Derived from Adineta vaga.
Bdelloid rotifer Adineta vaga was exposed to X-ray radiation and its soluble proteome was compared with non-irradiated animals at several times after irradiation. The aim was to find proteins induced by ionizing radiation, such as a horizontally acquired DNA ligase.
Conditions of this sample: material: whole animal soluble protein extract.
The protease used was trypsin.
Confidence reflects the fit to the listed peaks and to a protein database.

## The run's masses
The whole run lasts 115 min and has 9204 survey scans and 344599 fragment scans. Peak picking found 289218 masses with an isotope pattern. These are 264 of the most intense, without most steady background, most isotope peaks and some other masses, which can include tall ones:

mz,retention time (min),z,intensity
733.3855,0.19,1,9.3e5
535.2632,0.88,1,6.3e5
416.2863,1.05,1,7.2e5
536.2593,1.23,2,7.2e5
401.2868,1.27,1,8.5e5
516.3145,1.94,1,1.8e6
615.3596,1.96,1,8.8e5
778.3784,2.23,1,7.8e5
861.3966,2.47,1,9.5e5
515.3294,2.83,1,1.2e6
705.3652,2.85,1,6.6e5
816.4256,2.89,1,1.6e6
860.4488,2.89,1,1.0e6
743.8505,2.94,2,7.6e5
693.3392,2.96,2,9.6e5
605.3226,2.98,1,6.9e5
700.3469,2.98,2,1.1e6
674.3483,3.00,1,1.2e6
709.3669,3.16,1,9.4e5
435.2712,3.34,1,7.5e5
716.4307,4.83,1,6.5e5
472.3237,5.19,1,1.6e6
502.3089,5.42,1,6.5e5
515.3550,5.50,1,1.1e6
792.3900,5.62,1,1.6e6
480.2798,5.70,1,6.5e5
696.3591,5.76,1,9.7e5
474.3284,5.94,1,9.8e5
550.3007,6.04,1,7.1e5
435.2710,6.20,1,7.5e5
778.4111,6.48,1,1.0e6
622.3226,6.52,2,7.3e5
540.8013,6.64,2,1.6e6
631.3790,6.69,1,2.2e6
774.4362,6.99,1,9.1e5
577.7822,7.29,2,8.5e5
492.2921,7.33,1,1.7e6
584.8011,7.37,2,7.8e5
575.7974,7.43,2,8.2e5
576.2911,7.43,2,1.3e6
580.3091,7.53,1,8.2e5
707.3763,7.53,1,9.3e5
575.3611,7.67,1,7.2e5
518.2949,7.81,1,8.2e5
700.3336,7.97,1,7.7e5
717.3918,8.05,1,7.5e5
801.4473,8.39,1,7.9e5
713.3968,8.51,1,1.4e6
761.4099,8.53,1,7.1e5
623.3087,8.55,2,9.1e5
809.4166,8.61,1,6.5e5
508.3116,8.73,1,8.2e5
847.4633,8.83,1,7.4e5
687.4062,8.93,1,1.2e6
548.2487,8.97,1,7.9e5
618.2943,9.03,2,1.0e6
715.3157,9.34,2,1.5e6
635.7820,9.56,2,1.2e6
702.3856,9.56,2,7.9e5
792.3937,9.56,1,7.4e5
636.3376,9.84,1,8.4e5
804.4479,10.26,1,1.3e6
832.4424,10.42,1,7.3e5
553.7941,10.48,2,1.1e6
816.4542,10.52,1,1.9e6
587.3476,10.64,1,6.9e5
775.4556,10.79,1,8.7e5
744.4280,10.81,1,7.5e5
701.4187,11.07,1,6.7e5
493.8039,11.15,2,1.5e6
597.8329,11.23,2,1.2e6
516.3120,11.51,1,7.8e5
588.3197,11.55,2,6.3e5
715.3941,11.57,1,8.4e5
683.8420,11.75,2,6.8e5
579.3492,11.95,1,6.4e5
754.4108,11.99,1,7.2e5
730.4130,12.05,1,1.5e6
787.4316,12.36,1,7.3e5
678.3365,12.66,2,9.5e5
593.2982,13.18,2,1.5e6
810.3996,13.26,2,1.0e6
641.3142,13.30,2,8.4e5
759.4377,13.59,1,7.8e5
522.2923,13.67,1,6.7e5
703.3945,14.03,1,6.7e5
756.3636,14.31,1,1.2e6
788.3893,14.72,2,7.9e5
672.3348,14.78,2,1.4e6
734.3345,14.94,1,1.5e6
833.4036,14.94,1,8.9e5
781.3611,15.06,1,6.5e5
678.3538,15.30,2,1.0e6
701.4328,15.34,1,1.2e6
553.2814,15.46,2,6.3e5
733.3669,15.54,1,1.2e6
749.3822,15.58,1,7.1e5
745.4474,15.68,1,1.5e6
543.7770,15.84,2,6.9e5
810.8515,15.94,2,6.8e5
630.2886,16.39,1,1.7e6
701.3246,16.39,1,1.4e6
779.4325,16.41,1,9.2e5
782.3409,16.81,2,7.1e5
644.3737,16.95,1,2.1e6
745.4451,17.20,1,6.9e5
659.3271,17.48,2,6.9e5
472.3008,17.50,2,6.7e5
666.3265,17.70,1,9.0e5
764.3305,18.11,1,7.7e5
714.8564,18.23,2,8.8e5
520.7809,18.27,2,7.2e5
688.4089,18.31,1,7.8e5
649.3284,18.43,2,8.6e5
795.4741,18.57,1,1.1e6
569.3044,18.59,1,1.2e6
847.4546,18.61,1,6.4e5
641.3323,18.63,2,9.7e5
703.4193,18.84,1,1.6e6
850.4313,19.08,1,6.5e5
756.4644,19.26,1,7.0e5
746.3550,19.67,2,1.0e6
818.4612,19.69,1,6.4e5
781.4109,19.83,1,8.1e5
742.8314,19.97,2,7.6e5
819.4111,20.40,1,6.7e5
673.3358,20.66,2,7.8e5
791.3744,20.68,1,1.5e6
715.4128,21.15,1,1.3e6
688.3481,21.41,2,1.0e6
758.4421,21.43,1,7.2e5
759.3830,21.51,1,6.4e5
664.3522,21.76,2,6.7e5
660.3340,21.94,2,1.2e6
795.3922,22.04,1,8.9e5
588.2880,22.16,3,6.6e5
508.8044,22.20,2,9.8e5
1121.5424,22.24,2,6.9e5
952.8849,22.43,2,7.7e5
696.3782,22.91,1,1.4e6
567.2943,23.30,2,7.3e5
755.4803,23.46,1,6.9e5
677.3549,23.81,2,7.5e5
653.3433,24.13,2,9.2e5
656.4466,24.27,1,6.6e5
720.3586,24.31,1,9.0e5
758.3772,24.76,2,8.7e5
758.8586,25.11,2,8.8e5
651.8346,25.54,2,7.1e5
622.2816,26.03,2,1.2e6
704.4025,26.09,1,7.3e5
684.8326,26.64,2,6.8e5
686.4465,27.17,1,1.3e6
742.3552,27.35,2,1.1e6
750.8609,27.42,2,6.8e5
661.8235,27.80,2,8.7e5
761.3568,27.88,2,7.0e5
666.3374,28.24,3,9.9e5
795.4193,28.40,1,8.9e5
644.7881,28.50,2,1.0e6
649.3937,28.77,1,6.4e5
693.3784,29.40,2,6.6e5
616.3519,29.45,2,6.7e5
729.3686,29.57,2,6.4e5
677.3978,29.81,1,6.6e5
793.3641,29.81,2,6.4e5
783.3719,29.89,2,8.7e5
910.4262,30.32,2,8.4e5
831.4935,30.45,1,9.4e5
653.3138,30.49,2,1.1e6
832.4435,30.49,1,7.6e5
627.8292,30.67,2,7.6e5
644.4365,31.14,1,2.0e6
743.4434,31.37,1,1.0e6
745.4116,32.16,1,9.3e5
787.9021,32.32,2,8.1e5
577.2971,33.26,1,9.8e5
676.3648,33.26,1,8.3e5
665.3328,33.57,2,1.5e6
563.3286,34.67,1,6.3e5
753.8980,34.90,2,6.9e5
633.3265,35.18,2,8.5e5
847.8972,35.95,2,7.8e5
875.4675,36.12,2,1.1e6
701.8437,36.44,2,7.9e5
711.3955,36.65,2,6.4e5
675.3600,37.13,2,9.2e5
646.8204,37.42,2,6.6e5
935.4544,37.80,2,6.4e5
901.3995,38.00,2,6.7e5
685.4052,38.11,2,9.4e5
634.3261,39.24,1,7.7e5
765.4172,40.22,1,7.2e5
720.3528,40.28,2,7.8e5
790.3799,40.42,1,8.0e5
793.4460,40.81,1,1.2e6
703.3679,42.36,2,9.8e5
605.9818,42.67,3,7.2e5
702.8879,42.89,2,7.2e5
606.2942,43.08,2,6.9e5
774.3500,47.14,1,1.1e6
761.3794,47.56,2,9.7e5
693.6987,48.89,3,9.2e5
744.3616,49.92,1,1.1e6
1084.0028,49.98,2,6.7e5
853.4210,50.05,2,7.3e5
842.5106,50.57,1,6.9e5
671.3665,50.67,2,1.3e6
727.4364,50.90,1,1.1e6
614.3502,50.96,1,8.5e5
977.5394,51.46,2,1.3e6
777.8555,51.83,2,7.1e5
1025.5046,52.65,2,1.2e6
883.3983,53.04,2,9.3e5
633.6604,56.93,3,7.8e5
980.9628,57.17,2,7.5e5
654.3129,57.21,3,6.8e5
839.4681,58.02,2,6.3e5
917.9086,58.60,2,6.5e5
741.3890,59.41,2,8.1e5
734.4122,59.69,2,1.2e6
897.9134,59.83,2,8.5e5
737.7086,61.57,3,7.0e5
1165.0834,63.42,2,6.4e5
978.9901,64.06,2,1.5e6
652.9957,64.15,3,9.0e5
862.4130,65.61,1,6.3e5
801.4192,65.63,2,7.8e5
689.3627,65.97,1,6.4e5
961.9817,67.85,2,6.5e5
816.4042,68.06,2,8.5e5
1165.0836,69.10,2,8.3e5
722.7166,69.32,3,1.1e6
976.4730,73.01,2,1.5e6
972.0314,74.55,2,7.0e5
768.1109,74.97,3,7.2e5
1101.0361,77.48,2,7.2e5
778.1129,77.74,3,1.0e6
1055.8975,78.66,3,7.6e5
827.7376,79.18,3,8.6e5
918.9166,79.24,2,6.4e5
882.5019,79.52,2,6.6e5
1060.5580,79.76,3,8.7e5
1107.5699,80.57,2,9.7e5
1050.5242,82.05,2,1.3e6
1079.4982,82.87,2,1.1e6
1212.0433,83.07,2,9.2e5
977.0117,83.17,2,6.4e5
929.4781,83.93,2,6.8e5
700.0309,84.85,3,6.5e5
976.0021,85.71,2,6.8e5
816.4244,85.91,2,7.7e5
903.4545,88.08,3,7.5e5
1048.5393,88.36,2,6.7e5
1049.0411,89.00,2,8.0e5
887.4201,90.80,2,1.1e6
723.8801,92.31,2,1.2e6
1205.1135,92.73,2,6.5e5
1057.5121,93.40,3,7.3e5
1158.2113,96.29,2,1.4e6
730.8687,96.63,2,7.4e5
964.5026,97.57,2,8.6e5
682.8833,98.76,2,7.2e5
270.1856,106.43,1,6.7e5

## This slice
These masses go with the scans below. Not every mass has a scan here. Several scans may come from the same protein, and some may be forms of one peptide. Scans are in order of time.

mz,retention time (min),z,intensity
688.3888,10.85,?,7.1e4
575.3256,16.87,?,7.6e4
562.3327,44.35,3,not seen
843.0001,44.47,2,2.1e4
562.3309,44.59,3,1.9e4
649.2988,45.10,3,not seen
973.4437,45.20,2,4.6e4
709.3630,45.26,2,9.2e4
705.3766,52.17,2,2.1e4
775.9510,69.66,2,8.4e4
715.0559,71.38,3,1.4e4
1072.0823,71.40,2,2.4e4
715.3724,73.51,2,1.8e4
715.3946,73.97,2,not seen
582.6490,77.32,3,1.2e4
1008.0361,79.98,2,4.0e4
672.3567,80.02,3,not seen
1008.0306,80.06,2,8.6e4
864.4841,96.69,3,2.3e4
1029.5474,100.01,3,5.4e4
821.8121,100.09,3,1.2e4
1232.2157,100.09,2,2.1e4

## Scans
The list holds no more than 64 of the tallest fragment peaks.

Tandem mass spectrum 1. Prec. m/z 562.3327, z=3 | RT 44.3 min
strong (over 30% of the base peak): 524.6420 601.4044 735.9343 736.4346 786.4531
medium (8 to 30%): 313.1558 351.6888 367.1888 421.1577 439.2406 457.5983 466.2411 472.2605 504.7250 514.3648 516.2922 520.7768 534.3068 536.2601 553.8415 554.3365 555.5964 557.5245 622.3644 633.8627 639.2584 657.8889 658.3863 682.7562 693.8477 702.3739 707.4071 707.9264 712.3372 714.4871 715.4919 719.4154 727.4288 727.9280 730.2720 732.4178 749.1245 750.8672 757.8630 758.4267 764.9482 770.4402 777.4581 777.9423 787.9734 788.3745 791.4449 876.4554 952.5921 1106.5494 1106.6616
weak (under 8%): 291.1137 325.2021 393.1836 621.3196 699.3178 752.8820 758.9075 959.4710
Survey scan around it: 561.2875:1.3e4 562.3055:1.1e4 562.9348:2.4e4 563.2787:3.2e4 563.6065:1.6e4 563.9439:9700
Fragment annotation: nothing assigned
Peptide candidates: not identified

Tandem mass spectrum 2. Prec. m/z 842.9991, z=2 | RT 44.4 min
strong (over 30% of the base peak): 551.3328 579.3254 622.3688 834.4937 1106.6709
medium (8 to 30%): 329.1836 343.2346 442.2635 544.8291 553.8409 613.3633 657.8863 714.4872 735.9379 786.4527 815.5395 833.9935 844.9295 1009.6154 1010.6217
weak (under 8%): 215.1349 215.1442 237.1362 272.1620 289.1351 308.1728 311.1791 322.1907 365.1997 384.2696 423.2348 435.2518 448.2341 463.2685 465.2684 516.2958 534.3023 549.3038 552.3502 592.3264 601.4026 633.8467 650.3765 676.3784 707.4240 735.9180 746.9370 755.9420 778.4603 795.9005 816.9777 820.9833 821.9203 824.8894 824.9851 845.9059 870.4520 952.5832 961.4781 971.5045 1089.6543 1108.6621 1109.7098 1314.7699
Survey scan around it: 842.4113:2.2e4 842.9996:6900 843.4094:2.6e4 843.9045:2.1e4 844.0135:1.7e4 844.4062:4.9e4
Fragment annotation: nothing assigned
Peptide candidates: no peptide assigned

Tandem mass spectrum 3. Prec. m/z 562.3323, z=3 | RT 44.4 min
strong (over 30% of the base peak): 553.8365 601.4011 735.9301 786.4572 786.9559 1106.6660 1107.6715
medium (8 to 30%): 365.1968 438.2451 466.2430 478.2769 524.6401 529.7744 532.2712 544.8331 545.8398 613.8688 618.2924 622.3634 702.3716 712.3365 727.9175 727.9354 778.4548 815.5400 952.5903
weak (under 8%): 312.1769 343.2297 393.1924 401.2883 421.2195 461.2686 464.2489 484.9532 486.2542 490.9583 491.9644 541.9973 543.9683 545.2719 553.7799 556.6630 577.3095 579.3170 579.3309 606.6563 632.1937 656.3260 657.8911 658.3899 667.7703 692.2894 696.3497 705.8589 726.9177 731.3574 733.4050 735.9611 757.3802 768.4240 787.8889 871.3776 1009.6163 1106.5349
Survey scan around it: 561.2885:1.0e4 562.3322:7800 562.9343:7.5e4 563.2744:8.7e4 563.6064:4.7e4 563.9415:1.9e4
Fragment annotation: nothing assigned
Peptide candidates: unknown

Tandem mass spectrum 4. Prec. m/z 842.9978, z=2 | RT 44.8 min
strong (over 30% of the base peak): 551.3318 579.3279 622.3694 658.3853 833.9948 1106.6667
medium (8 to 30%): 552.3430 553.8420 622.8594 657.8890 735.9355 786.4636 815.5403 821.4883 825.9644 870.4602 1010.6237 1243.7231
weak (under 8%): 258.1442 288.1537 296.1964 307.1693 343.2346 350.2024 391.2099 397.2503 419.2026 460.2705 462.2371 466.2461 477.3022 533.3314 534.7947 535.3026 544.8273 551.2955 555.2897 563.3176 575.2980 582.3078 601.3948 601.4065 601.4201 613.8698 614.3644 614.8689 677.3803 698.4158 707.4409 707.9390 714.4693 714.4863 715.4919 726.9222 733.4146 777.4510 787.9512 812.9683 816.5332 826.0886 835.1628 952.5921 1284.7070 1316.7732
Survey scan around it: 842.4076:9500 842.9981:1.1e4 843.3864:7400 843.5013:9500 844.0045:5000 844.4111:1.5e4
Fragment annotation: nothing assigned
Peptide candidates: unknown

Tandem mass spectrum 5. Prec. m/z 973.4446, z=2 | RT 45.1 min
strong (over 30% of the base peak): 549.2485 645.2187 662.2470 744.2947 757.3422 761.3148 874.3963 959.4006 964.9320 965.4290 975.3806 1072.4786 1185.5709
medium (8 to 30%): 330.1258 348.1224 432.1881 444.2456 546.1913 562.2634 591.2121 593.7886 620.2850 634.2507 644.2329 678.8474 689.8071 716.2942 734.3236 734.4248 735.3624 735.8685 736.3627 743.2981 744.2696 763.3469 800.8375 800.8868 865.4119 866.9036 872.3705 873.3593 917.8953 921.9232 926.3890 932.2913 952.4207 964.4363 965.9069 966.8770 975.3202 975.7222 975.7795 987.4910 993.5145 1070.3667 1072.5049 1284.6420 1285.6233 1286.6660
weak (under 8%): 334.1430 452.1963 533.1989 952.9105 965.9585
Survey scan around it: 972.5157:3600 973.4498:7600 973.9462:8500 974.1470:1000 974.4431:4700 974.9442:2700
Fragment annotation: y4 = 549.2485 | y5 = 620.2850 | y6 = 757.3422 | y7 = 872.3705 | y8 = 959.4006 | y9 = 1072.4786 | y10 = 1185.5709 | y11 = 1284.6420 | y13(2+) = 735.3624 | y15(2+) = 865.4119 | b3 = 348.1224 | b5 = 591.2121 | b6 = 662.2470 | b7 = 761.3148 | b8 = 874.3963 | b9 = 987.4910 | b14(2+) = 763.3469 | b6-H2O = 644.2329 | b6-NH3 = 645.2187 | b7-H2O = 743.2981 | b7-NH3 = 744.2947 | a6 = 634.2507 | precursor-H2O(2+) = 964.4363 | precursor-NH3(2+) = 964.9320 | y13(2+) 13C = 735.8685 | precursor-NH3(2+) 13C = 965.4290
Peptide candidates:
1) TDMENAVIISDHAQMDR (confidence 0.99)
From: T-complex protein 1 subunit delta (OKA104_LOCUS10612, A0A818SQX9, Adineta steineri)

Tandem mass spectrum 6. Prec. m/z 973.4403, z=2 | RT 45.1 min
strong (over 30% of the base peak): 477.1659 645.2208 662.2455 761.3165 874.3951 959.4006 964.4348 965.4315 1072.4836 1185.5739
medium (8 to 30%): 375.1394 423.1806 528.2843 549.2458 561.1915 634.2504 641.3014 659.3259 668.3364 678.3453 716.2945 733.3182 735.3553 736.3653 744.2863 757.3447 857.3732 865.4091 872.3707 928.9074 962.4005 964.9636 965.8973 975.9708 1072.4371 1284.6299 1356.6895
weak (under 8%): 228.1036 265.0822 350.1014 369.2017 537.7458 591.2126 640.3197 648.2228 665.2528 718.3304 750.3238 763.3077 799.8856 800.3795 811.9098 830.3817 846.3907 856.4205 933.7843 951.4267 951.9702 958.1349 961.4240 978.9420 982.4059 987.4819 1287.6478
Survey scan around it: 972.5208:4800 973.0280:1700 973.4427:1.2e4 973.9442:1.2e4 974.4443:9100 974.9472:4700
Same precursor as scan 5 and at about the same time. Shared peaks include that scan's y6, y7, y8, y9, y10, y11, y13(2+) and y15(2+).
Fragment annotation: y4 = 549.2458 | y6 = 757.3447 | y7 = 872.3707 | y8 = 959.4006 | y9 = 1072.4836 | y10 = 1185.5739 | y11 = 1284.6299 | y12(2+) = 678.3453 | y13(2+) = 735.3553 | y14(2+) = 799.8856 | y15(2+) = 865.4091 | b4 = 477.1659 | b5 = 591.2126 | b6 = 662.2455 | b7 = 761.3165 | b8 = 874.3951 | b9 = 987.4819 | b6-NH3 = 645.2208 | b7-NH3 = 744.2863 | b8-NH3 = 857.3732 | a6 = 634.2504 | a7 = 733.3182 | precursor-H2O(2+) = 964.4348
Peptide candidates:
1) TDMENAVIISDHAQMDR (confidence 0.99)
From: T-complex protein 1 subunit delta (OKA104_LOCUS10612, A0A818SQX9, Adineta steineri)

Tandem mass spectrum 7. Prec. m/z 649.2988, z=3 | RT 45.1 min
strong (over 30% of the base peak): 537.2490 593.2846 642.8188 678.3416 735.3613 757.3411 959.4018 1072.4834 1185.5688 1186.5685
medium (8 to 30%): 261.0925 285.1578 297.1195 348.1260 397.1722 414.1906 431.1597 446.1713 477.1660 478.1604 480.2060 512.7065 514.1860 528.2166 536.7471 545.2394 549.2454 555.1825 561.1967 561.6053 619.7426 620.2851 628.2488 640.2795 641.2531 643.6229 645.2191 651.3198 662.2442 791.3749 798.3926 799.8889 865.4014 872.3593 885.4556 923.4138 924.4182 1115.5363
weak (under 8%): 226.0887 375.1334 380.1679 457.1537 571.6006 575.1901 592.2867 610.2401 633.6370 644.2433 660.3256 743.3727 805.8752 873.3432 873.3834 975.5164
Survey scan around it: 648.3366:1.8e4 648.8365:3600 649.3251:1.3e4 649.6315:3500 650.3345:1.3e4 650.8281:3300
The same neutral mass as scan 5, at another charge and at about the same time. The peaks in common include that scan's y5, y6, y7, y8, y9, y10, y13(2+) and y15(2+).
Fragment annotation: y4 = 549.2454 | y5 = 620.2851 | y6 = 757.3411 | y7 = 872.3593 | y8 = 959.4018 | y8(2+) = 480.2060 | y9 = 1072.4834 | y9(2+) = 536.7471 | y10 = 1185.5688 | y10(2+) = 593.2846 | y11(2+) = 642.8188 | y12(2+) = 678.3416 | y13(2+) = 735.3613 | y14(2+) = 799.8889 | y15(2+) = 865.4014 | b3 = 348.1260 | b4 = 477.1660 | b6 = 662.2442 | y14-NH3(2+) = 791.3749 | b6-H2O = 644.2433 | b6-NH3 = 645.2191 | precursor-NH3(3+) = 643.6229 | int. ME = 261.0925 | int. NAV = 285.1578 | int. MEN = 375.1334 | int. MENA = 446.1713 | y10 13C = 1186.5685
Peptide candidates:
1) TDMENAVIISDHAQMDR (confidence 0.99)
From: T-complex protein 1 subunit delta (OKA104_LOCUS10612, A0A818SQX9, Adineta steineri)

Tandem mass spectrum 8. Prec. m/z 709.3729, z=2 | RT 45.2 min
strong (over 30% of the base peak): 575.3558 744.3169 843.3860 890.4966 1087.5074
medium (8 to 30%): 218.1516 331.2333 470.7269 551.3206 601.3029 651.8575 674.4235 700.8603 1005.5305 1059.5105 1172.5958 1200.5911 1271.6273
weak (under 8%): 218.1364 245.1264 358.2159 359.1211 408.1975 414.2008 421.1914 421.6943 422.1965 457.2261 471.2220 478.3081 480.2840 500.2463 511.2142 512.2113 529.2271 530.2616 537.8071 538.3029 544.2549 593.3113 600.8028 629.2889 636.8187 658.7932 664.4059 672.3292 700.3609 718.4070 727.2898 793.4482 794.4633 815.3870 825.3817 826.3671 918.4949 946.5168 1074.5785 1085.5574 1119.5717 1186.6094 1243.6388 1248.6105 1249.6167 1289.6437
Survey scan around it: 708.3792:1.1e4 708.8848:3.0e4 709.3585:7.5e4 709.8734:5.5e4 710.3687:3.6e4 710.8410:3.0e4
Fragment annotation: y2 = 218.1516 | y3 = 331.2333 | y4 = 478.3081 | y5 = 575.3558 | y6 = 674.4235 | y8 = 918.4949 | y9(2+) = 537.8071 | y11(2+) = 651.8575 | b4 = 500.2463 | b5 = 629.2889 | b6 = 744.3169 | b7 = 843.3860 | b7(2+) = 422.1965 | b8(2+) = 470.7269 | b9 = 1087.5074 | b9(2+) = 544.2549 | b10 = 1200.5911 | b10(2+) = 600.8028 | b11 = 1271.6273 | y10-NH3 = 1186.6094 | y10-H2O(2+) = 593.3113 | b6-NH3 = 727.2898 | b7-H2O = 825.3817 | b7-NH3 = 826.3671 | a7 = 815.3870 | a9 = 1059.5105 | a10 = 1172.5958 | a11 = 1243.6388 | precursor-H2O(2+) = 700.3609 | precursor-NH3(2+) = 700.8603 | int. PF = 245.1264 | int. PFI = 358.2159 | b10(2+) 13C = 601.3029
Peptide candidates:
1) DVEREDVPFIAK (confidence 0.99)
From: T-complex protein 1 subunit delta (OKA104_LOCUS10612, A0A818SQX9, Adineta steineri)

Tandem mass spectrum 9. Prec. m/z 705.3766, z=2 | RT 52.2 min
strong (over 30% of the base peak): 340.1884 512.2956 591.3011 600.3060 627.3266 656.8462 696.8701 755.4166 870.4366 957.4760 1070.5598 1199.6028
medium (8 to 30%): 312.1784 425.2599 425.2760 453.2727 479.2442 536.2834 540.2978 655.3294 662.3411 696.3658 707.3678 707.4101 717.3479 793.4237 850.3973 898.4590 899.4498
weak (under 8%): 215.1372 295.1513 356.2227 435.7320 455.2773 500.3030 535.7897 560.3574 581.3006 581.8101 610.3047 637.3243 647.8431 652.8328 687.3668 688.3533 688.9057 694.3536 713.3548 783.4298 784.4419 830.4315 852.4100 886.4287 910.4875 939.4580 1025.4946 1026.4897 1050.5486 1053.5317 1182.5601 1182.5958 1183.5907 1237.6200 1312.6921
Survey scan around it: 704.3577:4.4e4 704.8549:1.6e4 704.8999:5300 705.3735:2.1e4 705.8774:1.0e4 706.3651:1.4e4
Fragment annotation: y2 = 312.1784 | y3 = 425.2599 | y4 = 512.2956 | y5 = 627.3266 | y6 = 755.4166 | y7 = 870.4366 | y7(2+) = 435.7320 | y8 = 957.4760 | y8(2+) = 479.2442 | y9 = 1070.5598 | y9(2+) = 535.7897 | y10 = 1199.6028 | y10(2+) = 600.3060 | y11 = 1312.6921 | y11(2+) = 656.8462 | b3 = 340.1884 | b4 = 453.2727 | b5 = 540.2978 | b6 = 655.3294 | b7 = 783.4298 | b8 = 898.4590 | y2-NH3 = 295.1513 | y5-NH3 = 610.3047 | y8-H2O = 939.4580 | y9-NH3 = 1053.5317 | y10-NH3 = 1182.5601 | y10-H2O(2+) = 591.3011 | y11-H2O(2+) = 647.8431 | b6-H2O = 637.3243 | a4 = 425.2760 | precursor-H2O(2+) = 696.3658 | precursor-NH3(2+) = 696.8701
Peptide candidates:
1) PIELSDKDSLHR (confidence 0.99)
From: T-complex protein 1 subunit delta (OKA104_LOCUS10612, A0A818SQX9, Adineta steineri)

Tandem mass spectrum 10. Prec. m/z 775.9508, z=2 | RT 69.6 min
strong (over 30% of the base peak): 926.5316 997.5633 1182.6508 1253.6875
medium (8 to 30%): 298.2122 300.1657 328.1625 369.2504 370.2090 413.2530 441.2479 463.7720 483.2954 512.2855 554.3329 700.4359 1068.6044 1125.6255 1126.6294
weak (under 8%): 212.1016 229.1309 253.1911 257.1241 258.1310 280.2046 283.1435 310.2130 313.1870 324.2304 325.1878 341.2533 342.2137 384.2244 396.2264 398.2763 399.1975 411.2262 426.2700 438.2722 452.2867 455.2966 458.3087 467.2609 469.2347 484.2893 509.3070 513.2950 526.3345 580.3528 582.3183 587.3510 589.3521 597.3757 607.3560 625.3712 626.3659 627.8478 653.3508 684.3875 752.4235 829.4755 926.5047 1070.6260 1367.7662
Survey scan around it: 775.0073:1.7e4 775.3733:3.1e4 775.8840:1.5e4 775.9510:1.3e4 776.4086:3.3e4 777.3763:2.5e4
Fragment annotation: y4 = 458.3087 | y5 = 587.3510 | y6 = 700.4359 | y7 = 829.4755 | y8 = 926.5316 | y8(2+) = 463.7720 | y9 = 997.5633 | y10 = 1068.6044 | y11 = 1125.6255 | y12 = 1182.6508 | y13 = 1253.6875 | b3 = 298.2122 | b4 = 369.2504 | b5 = 426.2700 | b6 = 483.2954 | b7 = 554.3329 | b8 = 625.3712 | b3-H2O = 280.2046 | b8-H2O = 607.3560 | a4 = 341.2533 | a5 = 398.2763 | a6 = 455.2966 | a7 = 526.3345 | a8 = 597.3757 | int. AGGA = 257.1241 | int. APEI = 411.2262 | int. PEIEL = 582.3183 | int. PEIELA = 653.3508 | y11 13C = 1126.6294
Peptide candidates:
1) ALIAGGAAPEIELAVR (confidence 0.99)
From: T-complex protein 1 subunit delta (OKA104_LOCUS10612, A0A818SQX9, Adineta steineri)

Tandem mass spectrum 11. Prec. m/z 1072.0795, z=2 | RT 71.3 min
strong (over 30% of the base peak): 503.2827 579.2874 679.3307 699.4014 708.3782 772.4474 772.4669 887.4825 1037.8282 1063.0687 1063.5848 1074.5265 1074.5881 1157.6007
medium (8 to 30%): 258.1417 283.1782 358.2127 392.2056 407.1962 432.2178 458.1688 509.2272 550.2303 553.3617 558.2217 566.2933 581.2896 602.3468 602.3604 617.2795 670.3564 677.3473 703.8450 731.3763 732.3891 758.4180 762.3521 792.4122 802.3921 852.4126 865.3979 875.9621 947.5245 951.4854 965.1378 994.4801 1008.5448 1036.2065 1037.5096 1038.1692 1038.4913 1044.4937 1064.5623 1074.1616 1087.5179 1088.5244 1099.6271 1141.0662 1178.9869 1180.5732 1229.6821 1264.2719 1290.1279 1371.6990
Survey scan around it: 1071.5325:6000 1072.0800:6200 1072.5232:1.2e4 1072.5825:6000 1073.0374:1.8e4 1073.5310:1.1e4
Fragment annotation: y4 = 503.2827 | y5 = 602.3468 | y7 = 772.4474 | y8 = 887.4825 | y10 = 1099.6271 | y18(2+) = 951.4854 | b7 = 699.4014 | b11 = 1157.6007 | b13 = 1371.6990 | y2-NH3 = 258.1417 | b13-H2O(2+) = 677.3473 | precursor-H2O(2+) = 1063.0687
Peptide candidates:
1) KLGGTIEDTELVDGLVLDQK (confidence 0.90)
From: T-complex protein 1 subunit delta (OKA104_LOCUS10612, A0A818SQX9, Adineta steineri)

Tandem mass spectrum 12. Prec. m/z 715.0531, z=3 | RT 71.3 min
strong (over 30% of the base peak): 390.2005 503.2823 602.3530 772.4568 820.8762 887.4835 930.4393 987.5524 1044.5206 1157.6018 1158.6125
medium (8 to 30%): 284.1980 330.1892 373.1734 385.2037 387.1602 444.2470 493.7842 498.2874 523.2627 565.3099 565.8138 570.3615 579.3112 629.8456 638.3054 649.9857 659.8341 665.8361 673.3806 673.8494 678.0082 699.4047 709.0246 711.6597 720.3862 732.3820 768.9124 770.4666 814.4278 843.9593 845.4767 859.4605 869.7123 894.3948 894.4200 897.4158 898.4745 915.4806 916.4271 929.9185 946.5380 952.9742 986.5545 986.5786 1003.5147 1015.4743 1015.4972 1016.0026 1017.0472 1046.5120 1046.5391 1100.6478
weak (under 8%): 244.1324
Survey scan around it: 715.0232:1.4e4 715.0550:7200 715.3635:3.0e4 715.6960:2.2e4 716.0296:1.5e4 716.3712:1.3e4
The same neutral mass as scan 11, at another charge and at about the same time. Recurring here: scan 11's b7, b11, y4, y5, y7 and y8.
Fragment annotation: y3 = 390.2005 | y4 = 503.2823 | y5 = 602.3530 | y7 = 772.4568 | y8 = 887.4835 | y8(2+) = 444.2470 | y9 = 986.5545 | y9(2+) = 493.7842 | b6 = 570.3615 | b7 = 699.4047 | b8 = 814.4278 | b9 = 915.4806 | b10 = 1044.5206 | b11 = 1157.6018 | b11(2+) = 579.3112 | y3-NH3 = 373.1734 | b11 13C = 1158.6125
Peptide candidates:
1) KLGGTIEDTELVDGLVLDQK (confidence 0.99)
From: T-complex protein 1 subunit delta (OKA104_LOCUS10612, A0A818SQX9, Adineta steineri)

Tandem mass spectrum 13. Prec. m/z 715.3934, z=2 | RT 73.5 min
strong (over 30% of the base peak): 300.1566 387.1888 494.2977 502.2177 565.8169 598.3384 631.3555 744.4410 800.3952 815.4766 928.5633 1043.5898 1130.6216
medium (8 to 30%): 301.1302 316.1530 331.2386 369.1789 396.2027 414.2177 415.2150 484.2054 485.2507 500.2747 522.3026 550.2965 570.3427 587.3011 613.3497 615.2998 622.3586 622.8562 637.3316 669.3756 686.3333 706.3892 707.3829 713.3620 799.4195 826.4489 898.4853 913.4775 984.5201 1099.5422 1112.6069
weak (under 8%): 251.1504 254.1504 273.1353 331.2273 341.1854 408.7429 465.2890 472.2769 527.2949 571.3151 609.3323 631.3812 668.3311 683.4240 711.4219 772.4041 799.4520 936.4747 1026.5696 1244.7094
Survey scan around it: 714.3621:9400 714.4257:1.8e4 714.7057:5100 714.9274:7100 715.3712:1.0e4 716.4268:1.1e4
Fragment annotation: y3 = 331.2386 | y4 = 494.2977 | y5 = 631.3555 | y6 = 744.4410 | y7 = 815.4766 | y8 = 928.5633 | y9 = 1043.5898 | y9(2+) = 522.3026 | y10 = 1130.6216 | y10(2+) = 565.8169 | y11(2+) = 622.3586 | b3 = 300.1566 | b4 = 387.1888 | b5 = 502.2177 | b6 = 615.2998 | b7 = 686.3333 | b8 = 799.4195 | b9 = 936.4747 | b10 = 1099.5422 | y9-NH3 = 1026.5696 | y10-H2O = 1112.6069 | y11-H2O(2+) = 613.3497 | b4-H2O = 369.1789 | b5-H2O = 484.2054 | b7-H2O = 668.3311 | a6 = 587.3011 | precursor-H2O(2+) = 706.3892 | int. IH = 251.1504 | int. HY-CO = 273.1353 | int. HY = 301.1302 | int. ISD = 316.1530 | int. AIHY = 485.2507 | int. IHYL = 527.2949 | y11(2+) 13C = 622.8562
Peptide candidates:
1) DAISDLAIHYLAK (confidence 0.99)
From: T-complex protein 1 subunit delta (OKA104_LOCUS10612, A0A818SQX9, Adineta steineri)

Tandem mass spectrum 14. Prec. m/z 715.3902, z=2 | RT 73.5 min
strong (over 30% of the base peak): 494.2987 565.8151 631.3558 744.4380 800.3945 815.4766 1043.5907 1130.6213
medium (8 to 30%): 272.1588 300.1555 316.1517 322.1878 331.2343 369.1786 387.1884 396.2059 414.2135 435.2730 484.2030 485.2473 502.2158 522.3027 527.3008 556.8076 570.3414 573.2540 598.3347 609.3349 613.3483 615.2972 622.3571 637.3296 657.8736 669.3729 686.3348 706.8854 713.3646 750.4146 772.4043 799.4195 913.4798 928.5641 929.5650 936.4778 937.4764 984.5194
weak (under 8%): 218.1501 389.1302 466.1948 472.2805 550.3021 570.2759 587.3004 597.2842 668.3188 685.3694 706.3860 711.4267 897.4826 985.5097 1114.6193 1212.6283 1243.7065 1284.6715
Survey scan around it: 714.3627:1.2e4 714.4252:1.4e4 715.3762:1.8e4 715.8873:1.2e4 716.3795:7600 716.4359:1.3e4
The same precursor as scan 13 and at about the same time. Recurring here: scan 13's y6, y7, y8, y9, y9(2+), y10, y10(2+) and y11(2+).
Fragment annotation: y2 = 218.1501 | y3 = 331.2343 | y4 = 494.2987 | y5 = 631.3558 | y6 = 744.4380 | y7 = 815.4766 | y8 = 928.5641 | y9 = 1043.5907 | y9(2+) = 522.3027 | y10 = 1130.6213 | y10(2+) = 565.8151 | y11 = 1243.7065 | y11(2+) = 622.3571 | y12(2+) = 657.8736 | b3 = 300.1555 | b4 = 387.1884 | b5 = 502.2158 | b6 = 615.2972 | b7 = 686.3348 | b8 = 799.4195 | b9 = 936.4778 | b11 = 1212.6283 | y10-H2O(2+) = 556.8076 | y11-H2O(2+) = 613.3483 | b4-H2O = 369.1786 | b5-H2O = 484.2030 | b6-H2O = 597.2842 | b7-H2O = 668.3188 | a3 = 272.1588 | a6 = 587.3004 | precursor-H2O(2+) = 706.3860 | int. ISD = 316.1517 | int. AIH = 322.1878 | int. IHY = 414.2135 | int. LAIH = 435.2730 | int. AIHY = 485.2473 | int. IHYL = 527.3008 | precursor-H2O(2+) 13C = 706.8854 | y8 13C = 929.5650
Peptide candidates:
1) DAISDLAIHYLAK (confidence 0.99)
From: T-complex protein 1 subunit delta (OKA104_LOCUS10612, A0A818SQX9, Adineta steineri)

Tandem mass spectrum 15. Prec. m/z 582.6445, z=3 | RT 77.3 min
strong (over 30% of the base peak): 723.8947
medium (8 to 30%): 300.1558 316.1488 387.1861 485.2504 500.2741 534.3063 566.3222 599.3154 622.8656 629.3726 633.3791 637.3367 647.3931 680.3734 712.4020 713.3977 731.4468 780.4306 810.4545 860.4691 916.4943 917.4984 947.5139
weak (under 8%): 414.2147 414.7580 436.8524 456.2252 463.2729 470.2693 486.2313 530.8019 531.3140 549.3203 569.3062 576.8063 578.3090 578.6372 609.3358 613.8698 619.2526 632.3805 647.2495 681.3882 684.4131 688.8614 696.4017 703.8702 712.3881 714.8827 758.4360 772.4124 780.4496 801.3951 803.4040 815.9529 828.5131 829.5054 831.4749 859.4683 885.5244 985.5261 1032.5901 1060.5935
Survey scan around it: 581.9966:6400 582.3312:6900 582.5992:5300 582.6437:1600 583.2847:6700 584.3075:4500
Relative to scan 13, this peptide measures about 316.14 Da heavier. Recurring here: that scan's b3 and b4. Moved by the same mass, divided by the ion's charge: scan 13's y3 to 647.3931 (y5 here), y4 to 810.4545 (y6 here), y5 to 947.5139 (y7 here), y6 to 1060.5935 (y8 here), y9(2+) to 680.3734 (y11(2+) here).
Fragment annotation: y3 = 463.2729 | y4 = 534.3063 | y5 = 647.3931 | y6 = 810.4545 | y7 = 947.5139 | y8 = 1060.5935 | y8(2+) = 530.8019 | y9(2+) = 566.3222 | y10(2+) = 622.8656 | y11(2+) = 680.3734 | y12(2+) = 723.8947 | y13(2+) = 780.4306 | y14(2+) = 815.9529 | b3 = 300.1558 | b4 = 387.1861 | y12-H2O(2+) = 714.8827 | int. ISD = 316.1488 | int. IHY = 414.2147 | int. AIHY = 485.2504
Peptide candidates:
1) DAISDLAIHYLAK[Carbamidomethyl]MK (confidence 0.65)
2) DAISDLAIHYLAKMK[Carbamidomethyl] (confidence 0.05)
The fragments leave the site open.
From: T-complex protein 1 subunit delta (OKA104_LOCUS10612, A0A818SQX9, Adineta steineri), if the peptide is right

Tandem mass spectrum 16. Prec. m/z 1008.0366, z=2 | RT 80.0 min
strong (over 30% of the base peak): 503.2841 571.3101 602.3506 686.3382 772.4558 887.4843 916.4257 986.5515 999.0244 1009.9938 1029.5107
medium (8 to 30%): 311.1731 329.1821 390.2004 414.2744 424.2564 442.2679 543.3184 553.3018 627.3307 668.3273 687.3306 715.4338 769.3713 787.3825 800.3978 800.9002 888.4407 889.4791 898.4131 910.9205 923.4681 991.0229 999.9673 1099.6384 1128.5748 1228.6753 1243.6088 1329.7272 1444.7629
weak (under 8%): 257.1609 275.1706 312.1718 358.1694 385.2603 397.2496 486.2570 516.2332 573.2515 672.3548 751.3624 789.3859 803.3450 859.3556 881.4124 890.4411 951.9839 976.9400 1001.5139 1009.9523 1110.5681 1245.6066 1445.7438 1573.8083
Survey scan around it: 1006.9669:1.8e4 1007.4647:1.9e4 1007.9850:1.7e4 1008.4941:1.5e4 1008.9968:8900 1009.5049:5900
Compared with scan 12, the neutral mass is about 128.08 Da lighter. The peaks in common include scan 12's y3, y4, y5, y7, y8 and y9. Moved by the same mass: scan 12's b8 to 686.3382 (b7 here), b10 to 916.4257 (b9 here), b11 to 1029.5107 (b10 here).
Fragment annotation: y2 = 275.1706 | y3 = 390.2004 | y4 = 503.2841 | y5 = 602.3506 | y6 = 715.4338 | y7 = 772.4558 | y8 = 887.4843 | y9 = 986.5515 | y10 = 1099.6384 | y11 = 1228.6753 | y12 = 1329.7272 | y13 = 1444.7629 | y14 = 1573.8083 | b4 = 329.1821 | b5 = 442.2679 | b6 = 571.3101 | b7 = 686.3382 | b8 = 787.3825 | b9 = 916.4257 | b10 = 1029.5107 | b11 = 1128.5748 | b12 = 1243.6088 | y2-H2O = 257.1609 | y4-NH3 = 486.2570 | b4-H2O = 311.1731 | b5-H2O = 424.2564 | b6-H2O = 553.3018 | b7-H2O = 668.3273 | b8-H2O = 769.3713 | b9-H2O = 898.4131 | b11-H2O = 1110.5681 | a5 = 414.2744 | a6 = 543.3184 | a10 = 1001.5139 | precursor-H2O(2+) = 999.0244
Peptide candidates:
1) LGGTIEDTELVDGLVLDQK (confidence 0.99)
From: T-complex protein 1 subunit delta (OKA104_LOCUS10612, A0A818SQX9, Adineta steineri)

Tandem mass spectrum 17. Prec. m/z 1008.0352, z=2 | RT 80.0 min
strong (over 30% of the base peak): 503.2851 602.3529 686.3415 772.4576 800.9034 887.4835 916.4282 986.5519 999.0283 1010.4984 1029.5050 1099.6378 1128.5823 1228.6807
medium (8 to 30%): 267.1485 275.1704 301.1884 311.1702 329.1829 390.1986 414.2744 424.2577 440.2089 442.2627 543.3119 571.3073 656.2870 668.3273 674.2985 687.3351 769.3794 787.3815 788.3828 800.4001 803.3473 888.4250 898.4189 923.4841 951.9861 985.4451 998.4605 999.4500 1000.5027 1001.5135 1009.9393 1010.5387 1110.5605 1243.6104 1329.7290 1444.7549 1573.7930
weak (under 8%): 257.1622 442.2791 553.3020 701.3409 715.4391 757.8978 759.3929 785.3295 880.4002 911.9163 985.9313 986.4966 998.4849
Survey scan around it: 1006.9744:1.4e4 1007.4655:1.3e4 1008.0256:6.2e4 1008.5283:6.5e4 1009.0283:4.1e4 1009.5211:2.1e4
The same precursor as scan 16 and at about the same time. Recurring here: scan 16's y7, y8, y9, y10, y11, y12, y13 and y14.
Fragment annotation: y2 = 275.1704 | y3 = 390.1986 | y4 = 503.2851 | y5 = 602.3529 | y6 = 715.4391 | y7 = 772.4576 | y8 = 887.4835 | y9 = 986.5519 | y10 = 1099.6378 | y11 = 1228.6807 | y12 = 1329.7290 | y13 = 1444.7549 | y14 = 1573.7930 | b4 = 329.1829 | b5 = 442.2627 | b6 = 571.3073 | b7 = 686.3415 | b8 = 787.3815 | b9 = 916.4282 | b10 = 1029.5050 | b11 = 1128.5823 | b12 = 1243.6104 | y2-H2O = 257.1622 | b4-H2O = 311.1702 | b5-H2O = 424.2577 | b6-H2O = 553.3020 | b7-H2O = 668.3273 | b8-H2O = 769.3794 | b9-H2O = 898.4189 | b11-H2O = 1110.5605 | a4 = 301.1884 | a5 = 414.2744 | a6 = 543.3119 | a8 = 759.3929 | a10 = 1001.5135 | precursor-H2O(2+) = 999.0283
Peptide candidates:
1) LGGTIEDTELVDGLVLDQK (confidence 0.99)
From: T-complex protein 1 subunit delta (OKA104_LOCUS10612, A0A818SQX9, Adineta steineri)

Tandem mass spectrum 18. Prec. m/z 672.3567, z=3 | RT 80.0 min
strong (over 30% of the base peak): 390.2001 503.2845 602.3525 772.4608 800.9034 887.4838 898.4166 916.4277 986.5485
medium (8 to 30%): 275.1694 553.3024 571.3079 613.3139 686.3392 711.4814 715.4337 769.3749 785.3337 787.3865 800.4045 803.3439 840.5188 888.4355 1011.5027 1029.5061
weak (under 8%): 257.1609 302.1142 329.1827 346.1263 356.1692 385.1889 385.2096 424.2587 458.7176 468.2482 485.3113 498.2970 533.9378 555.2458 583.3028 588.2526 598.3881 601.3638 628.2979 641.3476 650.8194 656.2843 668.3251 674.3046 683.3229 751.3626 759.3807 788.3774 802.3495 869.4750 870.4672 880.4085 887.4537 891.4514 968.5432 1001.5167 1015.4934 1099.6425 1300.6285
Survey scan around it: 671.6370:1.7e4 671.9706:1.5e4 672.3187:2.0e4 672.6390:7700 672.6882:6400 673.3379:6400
Same neutral mass as scan 17, at another charge and at about the same time. Recurring here: that scan's y3, y4, y5, y6, y7, y8, y9 and y10.
Fragment annotation: y2 = 275.1694 | y3 = 390.2001 | y4 = 503.2845 | y5 = 602.3525 | y6 = 715.4337 | y7 = 772.4608 | y8 = 887.4838 | y9 = 986.5485 | y10 = 1099.6425 | b4 = 329.1827 | b6 = 571.3079 | b7 = 686.3392 | b8 = 787.3865 | b9 = 916.4277 | b10 = 1029.5061 | b13 = 1300.6285 | y2-H2O = 257.1609 | y8-H2O = 869.4750 | y8-NH3 = 870.4672 | y9-H2O = 968.5432 | b5-H2O = 424.2587 | b6-H2O = 553.3024 | b7-H2O = 668.3251 | b8-H2O = 769.3749 | b9-H2O = 898.4166 | b10-H2O = 1011.5027 | a9 = 888.4355 | a10 = 1001.5167 | int. EDT = 346.1263 | int. LVDG = 385.2096
Peptide candidates:
1) LGGTIEDTELVDGLVLDQK (confidence 0.99)
From: T-complex protein 1 subunit delta (OKA104_LOCUS10612, A0A818SQX9, Adineta steineri)

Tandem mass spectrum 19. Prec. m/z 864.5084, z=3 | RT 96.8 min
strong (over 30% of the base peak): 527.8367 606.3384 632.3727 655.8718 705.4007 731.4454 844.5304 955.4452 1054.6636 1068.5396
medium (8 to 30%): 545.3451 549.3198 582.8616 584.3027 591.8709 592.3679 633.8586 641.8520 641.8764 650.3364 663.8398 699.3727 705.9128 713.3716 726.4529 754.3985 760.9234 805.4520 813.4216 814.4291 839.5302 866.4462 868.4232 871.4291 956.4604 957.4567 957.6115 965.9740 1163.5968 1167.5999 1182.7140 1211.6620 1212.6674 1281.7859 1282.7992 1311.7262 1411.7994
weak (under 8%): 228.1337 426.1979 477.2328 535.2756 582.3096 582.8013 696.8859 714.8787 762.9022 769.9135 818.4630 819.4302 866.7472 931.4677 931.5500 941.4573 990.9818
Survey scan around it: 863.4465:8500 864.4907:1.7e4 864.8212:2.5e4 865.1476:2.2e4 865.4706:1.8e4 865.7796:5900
Fragment annotation: y5 = 545.3451 | y6 = 632.3727 | y7 = 731.4454 | y8 = 844.5304 | y9 = 957.6115 | y10 = 1054.6636 | y10(2+) = 527.8367 | y11 = 1182.7140 | y11(2+) = 591.8709 | y12 = 1281.7859 | b7 = 726.4529 | b8 = 839.5302 | b10(2+) = 549.3198 | b11 = 1211.6620 | b11(2+) = 606.3384 | b12(2+) = 655.8718 | b13(2+) = 705.4007 | y11-H2O(2+) = 582.8616 | b13-NH3(2+) = 696.8859 | b14-NH3(2+) = 760.9234 | int. NI = 228.1337 | y11(2+) 13C = 592.3679 | b11 13C = 1212.6674 | y12 13C = 1282.7992
Peptide candidates:
1) KGLISNILEENVVQPLLVSVSAIR (confidence 0.99)
From: T-complex protein 1 subunit delta (OKA104_LOCUS10612, A0A818SQX9, Adineta steineri)

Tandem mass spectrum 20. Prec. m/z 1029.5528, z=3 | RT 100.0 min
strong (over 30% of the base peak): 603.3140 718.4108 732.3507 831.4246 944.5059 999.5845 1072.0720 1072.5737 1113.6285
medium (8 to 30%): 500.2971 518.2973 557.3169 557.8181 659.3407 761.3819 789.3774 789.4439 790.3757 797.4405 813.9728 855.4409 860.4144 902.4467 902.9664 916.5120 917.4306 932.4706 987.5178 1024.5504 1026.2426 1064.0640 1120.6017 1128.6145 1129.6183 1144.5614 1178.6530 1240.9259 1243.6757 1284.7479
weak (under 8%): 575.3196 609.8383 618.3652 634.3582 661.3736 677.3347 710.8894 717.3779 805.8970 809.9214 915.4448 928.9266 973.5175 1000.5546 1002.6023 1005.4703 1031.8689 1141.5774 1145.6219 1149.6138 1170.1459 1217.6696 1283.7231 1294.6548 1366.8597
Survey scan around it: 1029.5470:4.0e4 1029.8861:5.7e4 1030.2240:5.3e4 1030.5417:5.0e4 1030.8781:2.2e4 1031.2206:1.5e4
Fragment annotation: y4 = 518.2973 | y6 = 718.4108 | y7 = 789.4439 | y9 = 999.5845 | y9(2+) = 500.2971 | y10 = 1113.6285 | y10(2+) = 557.3169 | y12 = 1283.7231 | y20(2+) = 1072.0720 | y21(2+) = 1128.6145 | b6 = 603.3140 | b7 = 732.3507 | b8 = 831.4246 | b9 = 944.5059 | a6 = 575.3196 | a9 = 916.5120 | y20(2+) 13C = 1072.5737
Peptide candidates:
1) AFAEALEVIPYTLAENAGLNPIATVTELR (confidence 0.90)
From: T-complex protein 1 subunit delta (OKA104_LOCUS10612, A0A818SQX9, Adineta steineri)

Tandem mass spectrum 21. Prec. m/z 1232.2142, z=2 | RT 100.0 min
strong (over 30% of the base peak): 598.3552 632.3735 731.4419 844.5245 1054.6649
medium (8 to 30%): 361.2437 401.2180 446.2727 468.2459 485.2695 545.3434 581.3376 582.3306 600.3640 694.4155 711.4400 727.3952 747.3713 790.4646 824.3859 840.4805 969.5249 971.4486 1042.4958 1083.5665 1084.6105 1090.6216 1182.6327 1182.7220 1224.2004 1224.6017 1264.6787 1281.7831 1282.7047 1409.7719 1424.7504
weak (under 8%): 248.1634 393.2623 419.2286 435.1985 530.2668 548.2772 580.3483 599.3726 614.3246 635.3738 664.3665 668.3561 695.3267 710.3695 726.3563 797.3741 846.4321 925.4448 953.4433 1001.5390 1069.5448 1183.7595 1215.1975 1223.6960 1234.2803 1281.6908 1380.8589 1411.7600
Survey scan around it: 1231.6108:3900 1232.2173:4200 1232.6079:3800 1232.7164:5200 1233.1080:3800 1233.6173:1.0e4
Compared with scan 19, the neutral mass is about 128.09 Da lighter. Shared peaks include scan 19's y5, y6, y7, y8, y10, y11 and y12. Shifted by that mass: scan 19's b7 to 598.3552 (b6 here), b8 to 711.4400 (b7 here), b11 to 1083.5665 (b10 here).
Fragment annotation: y4 = 446.2727 | y5 = 545.3434 | y6 = 632.3735 | y7 = 731.4419 | y8 = 844.5245 | y10 = 1054.6649 | y11 = 1182.7220 | y12 = 1281.7831 | y13 = 1380.8589 | y20(2+) = 1090.6216 | b5 = 485.2695 | b6 = 598.3552 | b7 = 711.4400 | b8 = 840.4805 | b9 = 969.5249 | b10 = 1083.5665 | b11 = 1182.6327 | b13 = 1409.7719 | b5-NH3 = 468.2459 | b6-H2O = 580.3483 | b7-NH3 = 694.4155 | b12-NH3 = 1264.6787 | precursor-NH3(2+) = 1223.6960 | precursor-NH3(2+) 13C = 1224.2004
Peptide candidates:
1) GLISNILEENVVQPLLVSVSAIR (confidence 0.99)
From: T-complex protein 1 subunit delta (OKA104_LOCUS10612, A0A818SQX9, Adineta steineri)

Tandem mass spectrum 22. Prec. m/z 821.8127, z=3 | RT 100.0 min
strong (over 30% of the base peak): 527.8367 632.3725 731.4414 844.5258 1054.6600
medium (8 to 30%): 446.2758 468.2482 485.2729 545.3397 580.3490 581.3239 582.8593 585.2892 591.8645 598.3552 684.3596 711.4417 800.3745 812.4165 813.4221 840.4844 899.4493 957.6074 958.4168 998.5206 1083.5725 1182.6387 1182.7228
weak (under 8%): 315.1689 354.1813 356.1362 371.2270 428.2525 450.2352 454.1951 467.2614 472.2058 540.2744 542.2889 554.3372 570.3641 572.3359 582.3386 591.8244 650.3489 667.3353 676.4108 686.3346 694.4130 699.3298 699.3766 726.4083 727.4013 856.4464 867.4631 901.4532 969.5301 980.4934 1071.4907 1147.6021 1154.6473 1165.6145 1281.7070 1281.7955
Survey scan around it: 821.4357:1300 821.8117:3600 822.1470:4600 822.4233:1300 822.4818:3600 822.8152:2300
Same neutral mass as scan 21, at another charge and at about the same time. Shared peaks include scan 21's y4, y5, y6, y7, y8, y10, y11 and y12.
Fragment annotation: y4 = 446.2758 | y5 = 545.3397 | y6 = 632.3725 | y7 = 731.4414 | y8 = 844.5258 | y9 = 957.6074 | y10 = 1054.6600 | y10(2+) = 527.8367 | y11 = 1182.7228 | y11(2+) = 591.8645 | y12 = 1281.7955 | b4 = 371.2270 | b5 = 485.2729 | b6 = 598.3552 | b7 = 711.4417 | b8 = 840.4844 | b9 = 969.5301 | b10 = 1083.5725 | b11 = 1182.6387 | b12 = 1281.7070 | y11-H2O(2+) = 582.8593 | b5-H2O = 467.2614 | b5-NH3 = 468.2482 | b6-H2O = 580.3490 | b6-NH3 = 581.3239 | b7-NH3 = 694.4130 | b11-NH3 = 1165.6145 | a6 = 570.3641 | a11 = 1154.6473 | int. ISN = 315.1689 | int. LISN = 428.2525 | int. EENV = 472.2058
Peptide candidates:
1) GLISNILEENVVQPLLVSVSAIR (confidence 0.99)
From: T-complex protein 1 subunit delta (OKA104_LOCUS10612, A0A818SQX9, Adineta steineri)

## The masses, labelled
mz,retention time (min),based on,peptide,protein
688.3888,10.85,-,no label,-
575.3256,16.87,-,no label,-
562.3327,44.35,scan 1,no label,-
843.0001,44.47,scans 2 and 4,no label,-
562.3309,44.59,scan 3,no label,-
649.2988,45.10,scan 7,TDMENAVIISDHAQMDR,T-complex protein 1 subunit delta (A0A818SQX9)
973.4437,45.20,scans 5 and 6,TDMENAVIISDHAQMDR,T-complex protein 1 subunit delta (A0A818SQX9)
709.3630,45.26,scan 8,DVEREDVPFIAK,T-complex protein 1 subunit delta (A0A818SQX9)
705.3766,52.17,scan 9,PIELSDKDSLHR,T-complex protein 1 subunit delta (A0A818SQX9)
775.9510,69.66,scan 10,ALIAGGAAPEIELAVR,T-complex protein 1 subunit delta (A0A818SQX9)
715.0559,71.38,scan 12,KLGGTIEDTELVDGLVLDQK,T-complex protein 1 subunit delta (A0A818SQX9)
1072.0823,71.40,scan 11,KLGGTIEDTELVDGLVLDQK,T-complex protein 1 subunit delta (A0A818SQX9)
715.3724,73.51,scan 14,DAISDLAIHYLAK,T-complex protein 1 subunit delta (A0A818SQX9)
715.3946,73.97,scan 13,DAISDLAIHYLAK,T-complex protein 1 subunit delta (A0A818SQX9)
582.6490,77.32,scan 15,DAISDLAIHYLAK[Carbamidomethyl]MK (uncertain),"T-complex protein 1 subunit delta (A0A818SQX9), if the peptide is right"
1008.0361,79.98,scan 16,LGGTIEDTELVDGLVLDQK,T-complex protein 1 subunit delta (A0A818SQX9)
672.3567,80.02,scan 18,LGGTIEDTELVDGLVLDQK,T-complex protein 1 subunit delta (A0A818SQX9)
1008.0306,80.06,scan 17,LGGTIEDTELVDGLVLDQK,T-complex protein 1 subunit delta (A0A818SQX9)
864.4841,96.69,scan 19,KGLISNILEENVVQPLLVSVSAIR,T-complex protein 1 subunit delta (A0A818SQX9)
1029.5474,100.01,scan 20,AFAEALEVIPYTLAENAGLNPIATVTELR,T-complex protein 1 subunit delta (A0A818SQX9)
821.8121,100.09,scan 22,GLISNILEENVVQPLLVSVSAIR,T-complex protein 1 subunit delta (A0A818SQX9)
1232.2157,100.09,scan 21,GLISNILEENVVQPLLVSVSAIR,T-complex protein 1 subunit delta (A0A818SQX9)

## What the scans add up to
- Scans 5, 6, 7, 8, 9, 10, 11, 12, 13, 14, 16, 17, 18, 19, 20, 21 and 22: 10 peptides of T-complex protein 1 subunit delta (OKA104_LOCUS10612, A0A818SQX9, Adineta steineri). These scans cover residues 161-172, 220-239, 266-282, 315-327, 335-346, 427-442, 460-488 and 504-527 of its 544 residues. Scan 15 may belong here too.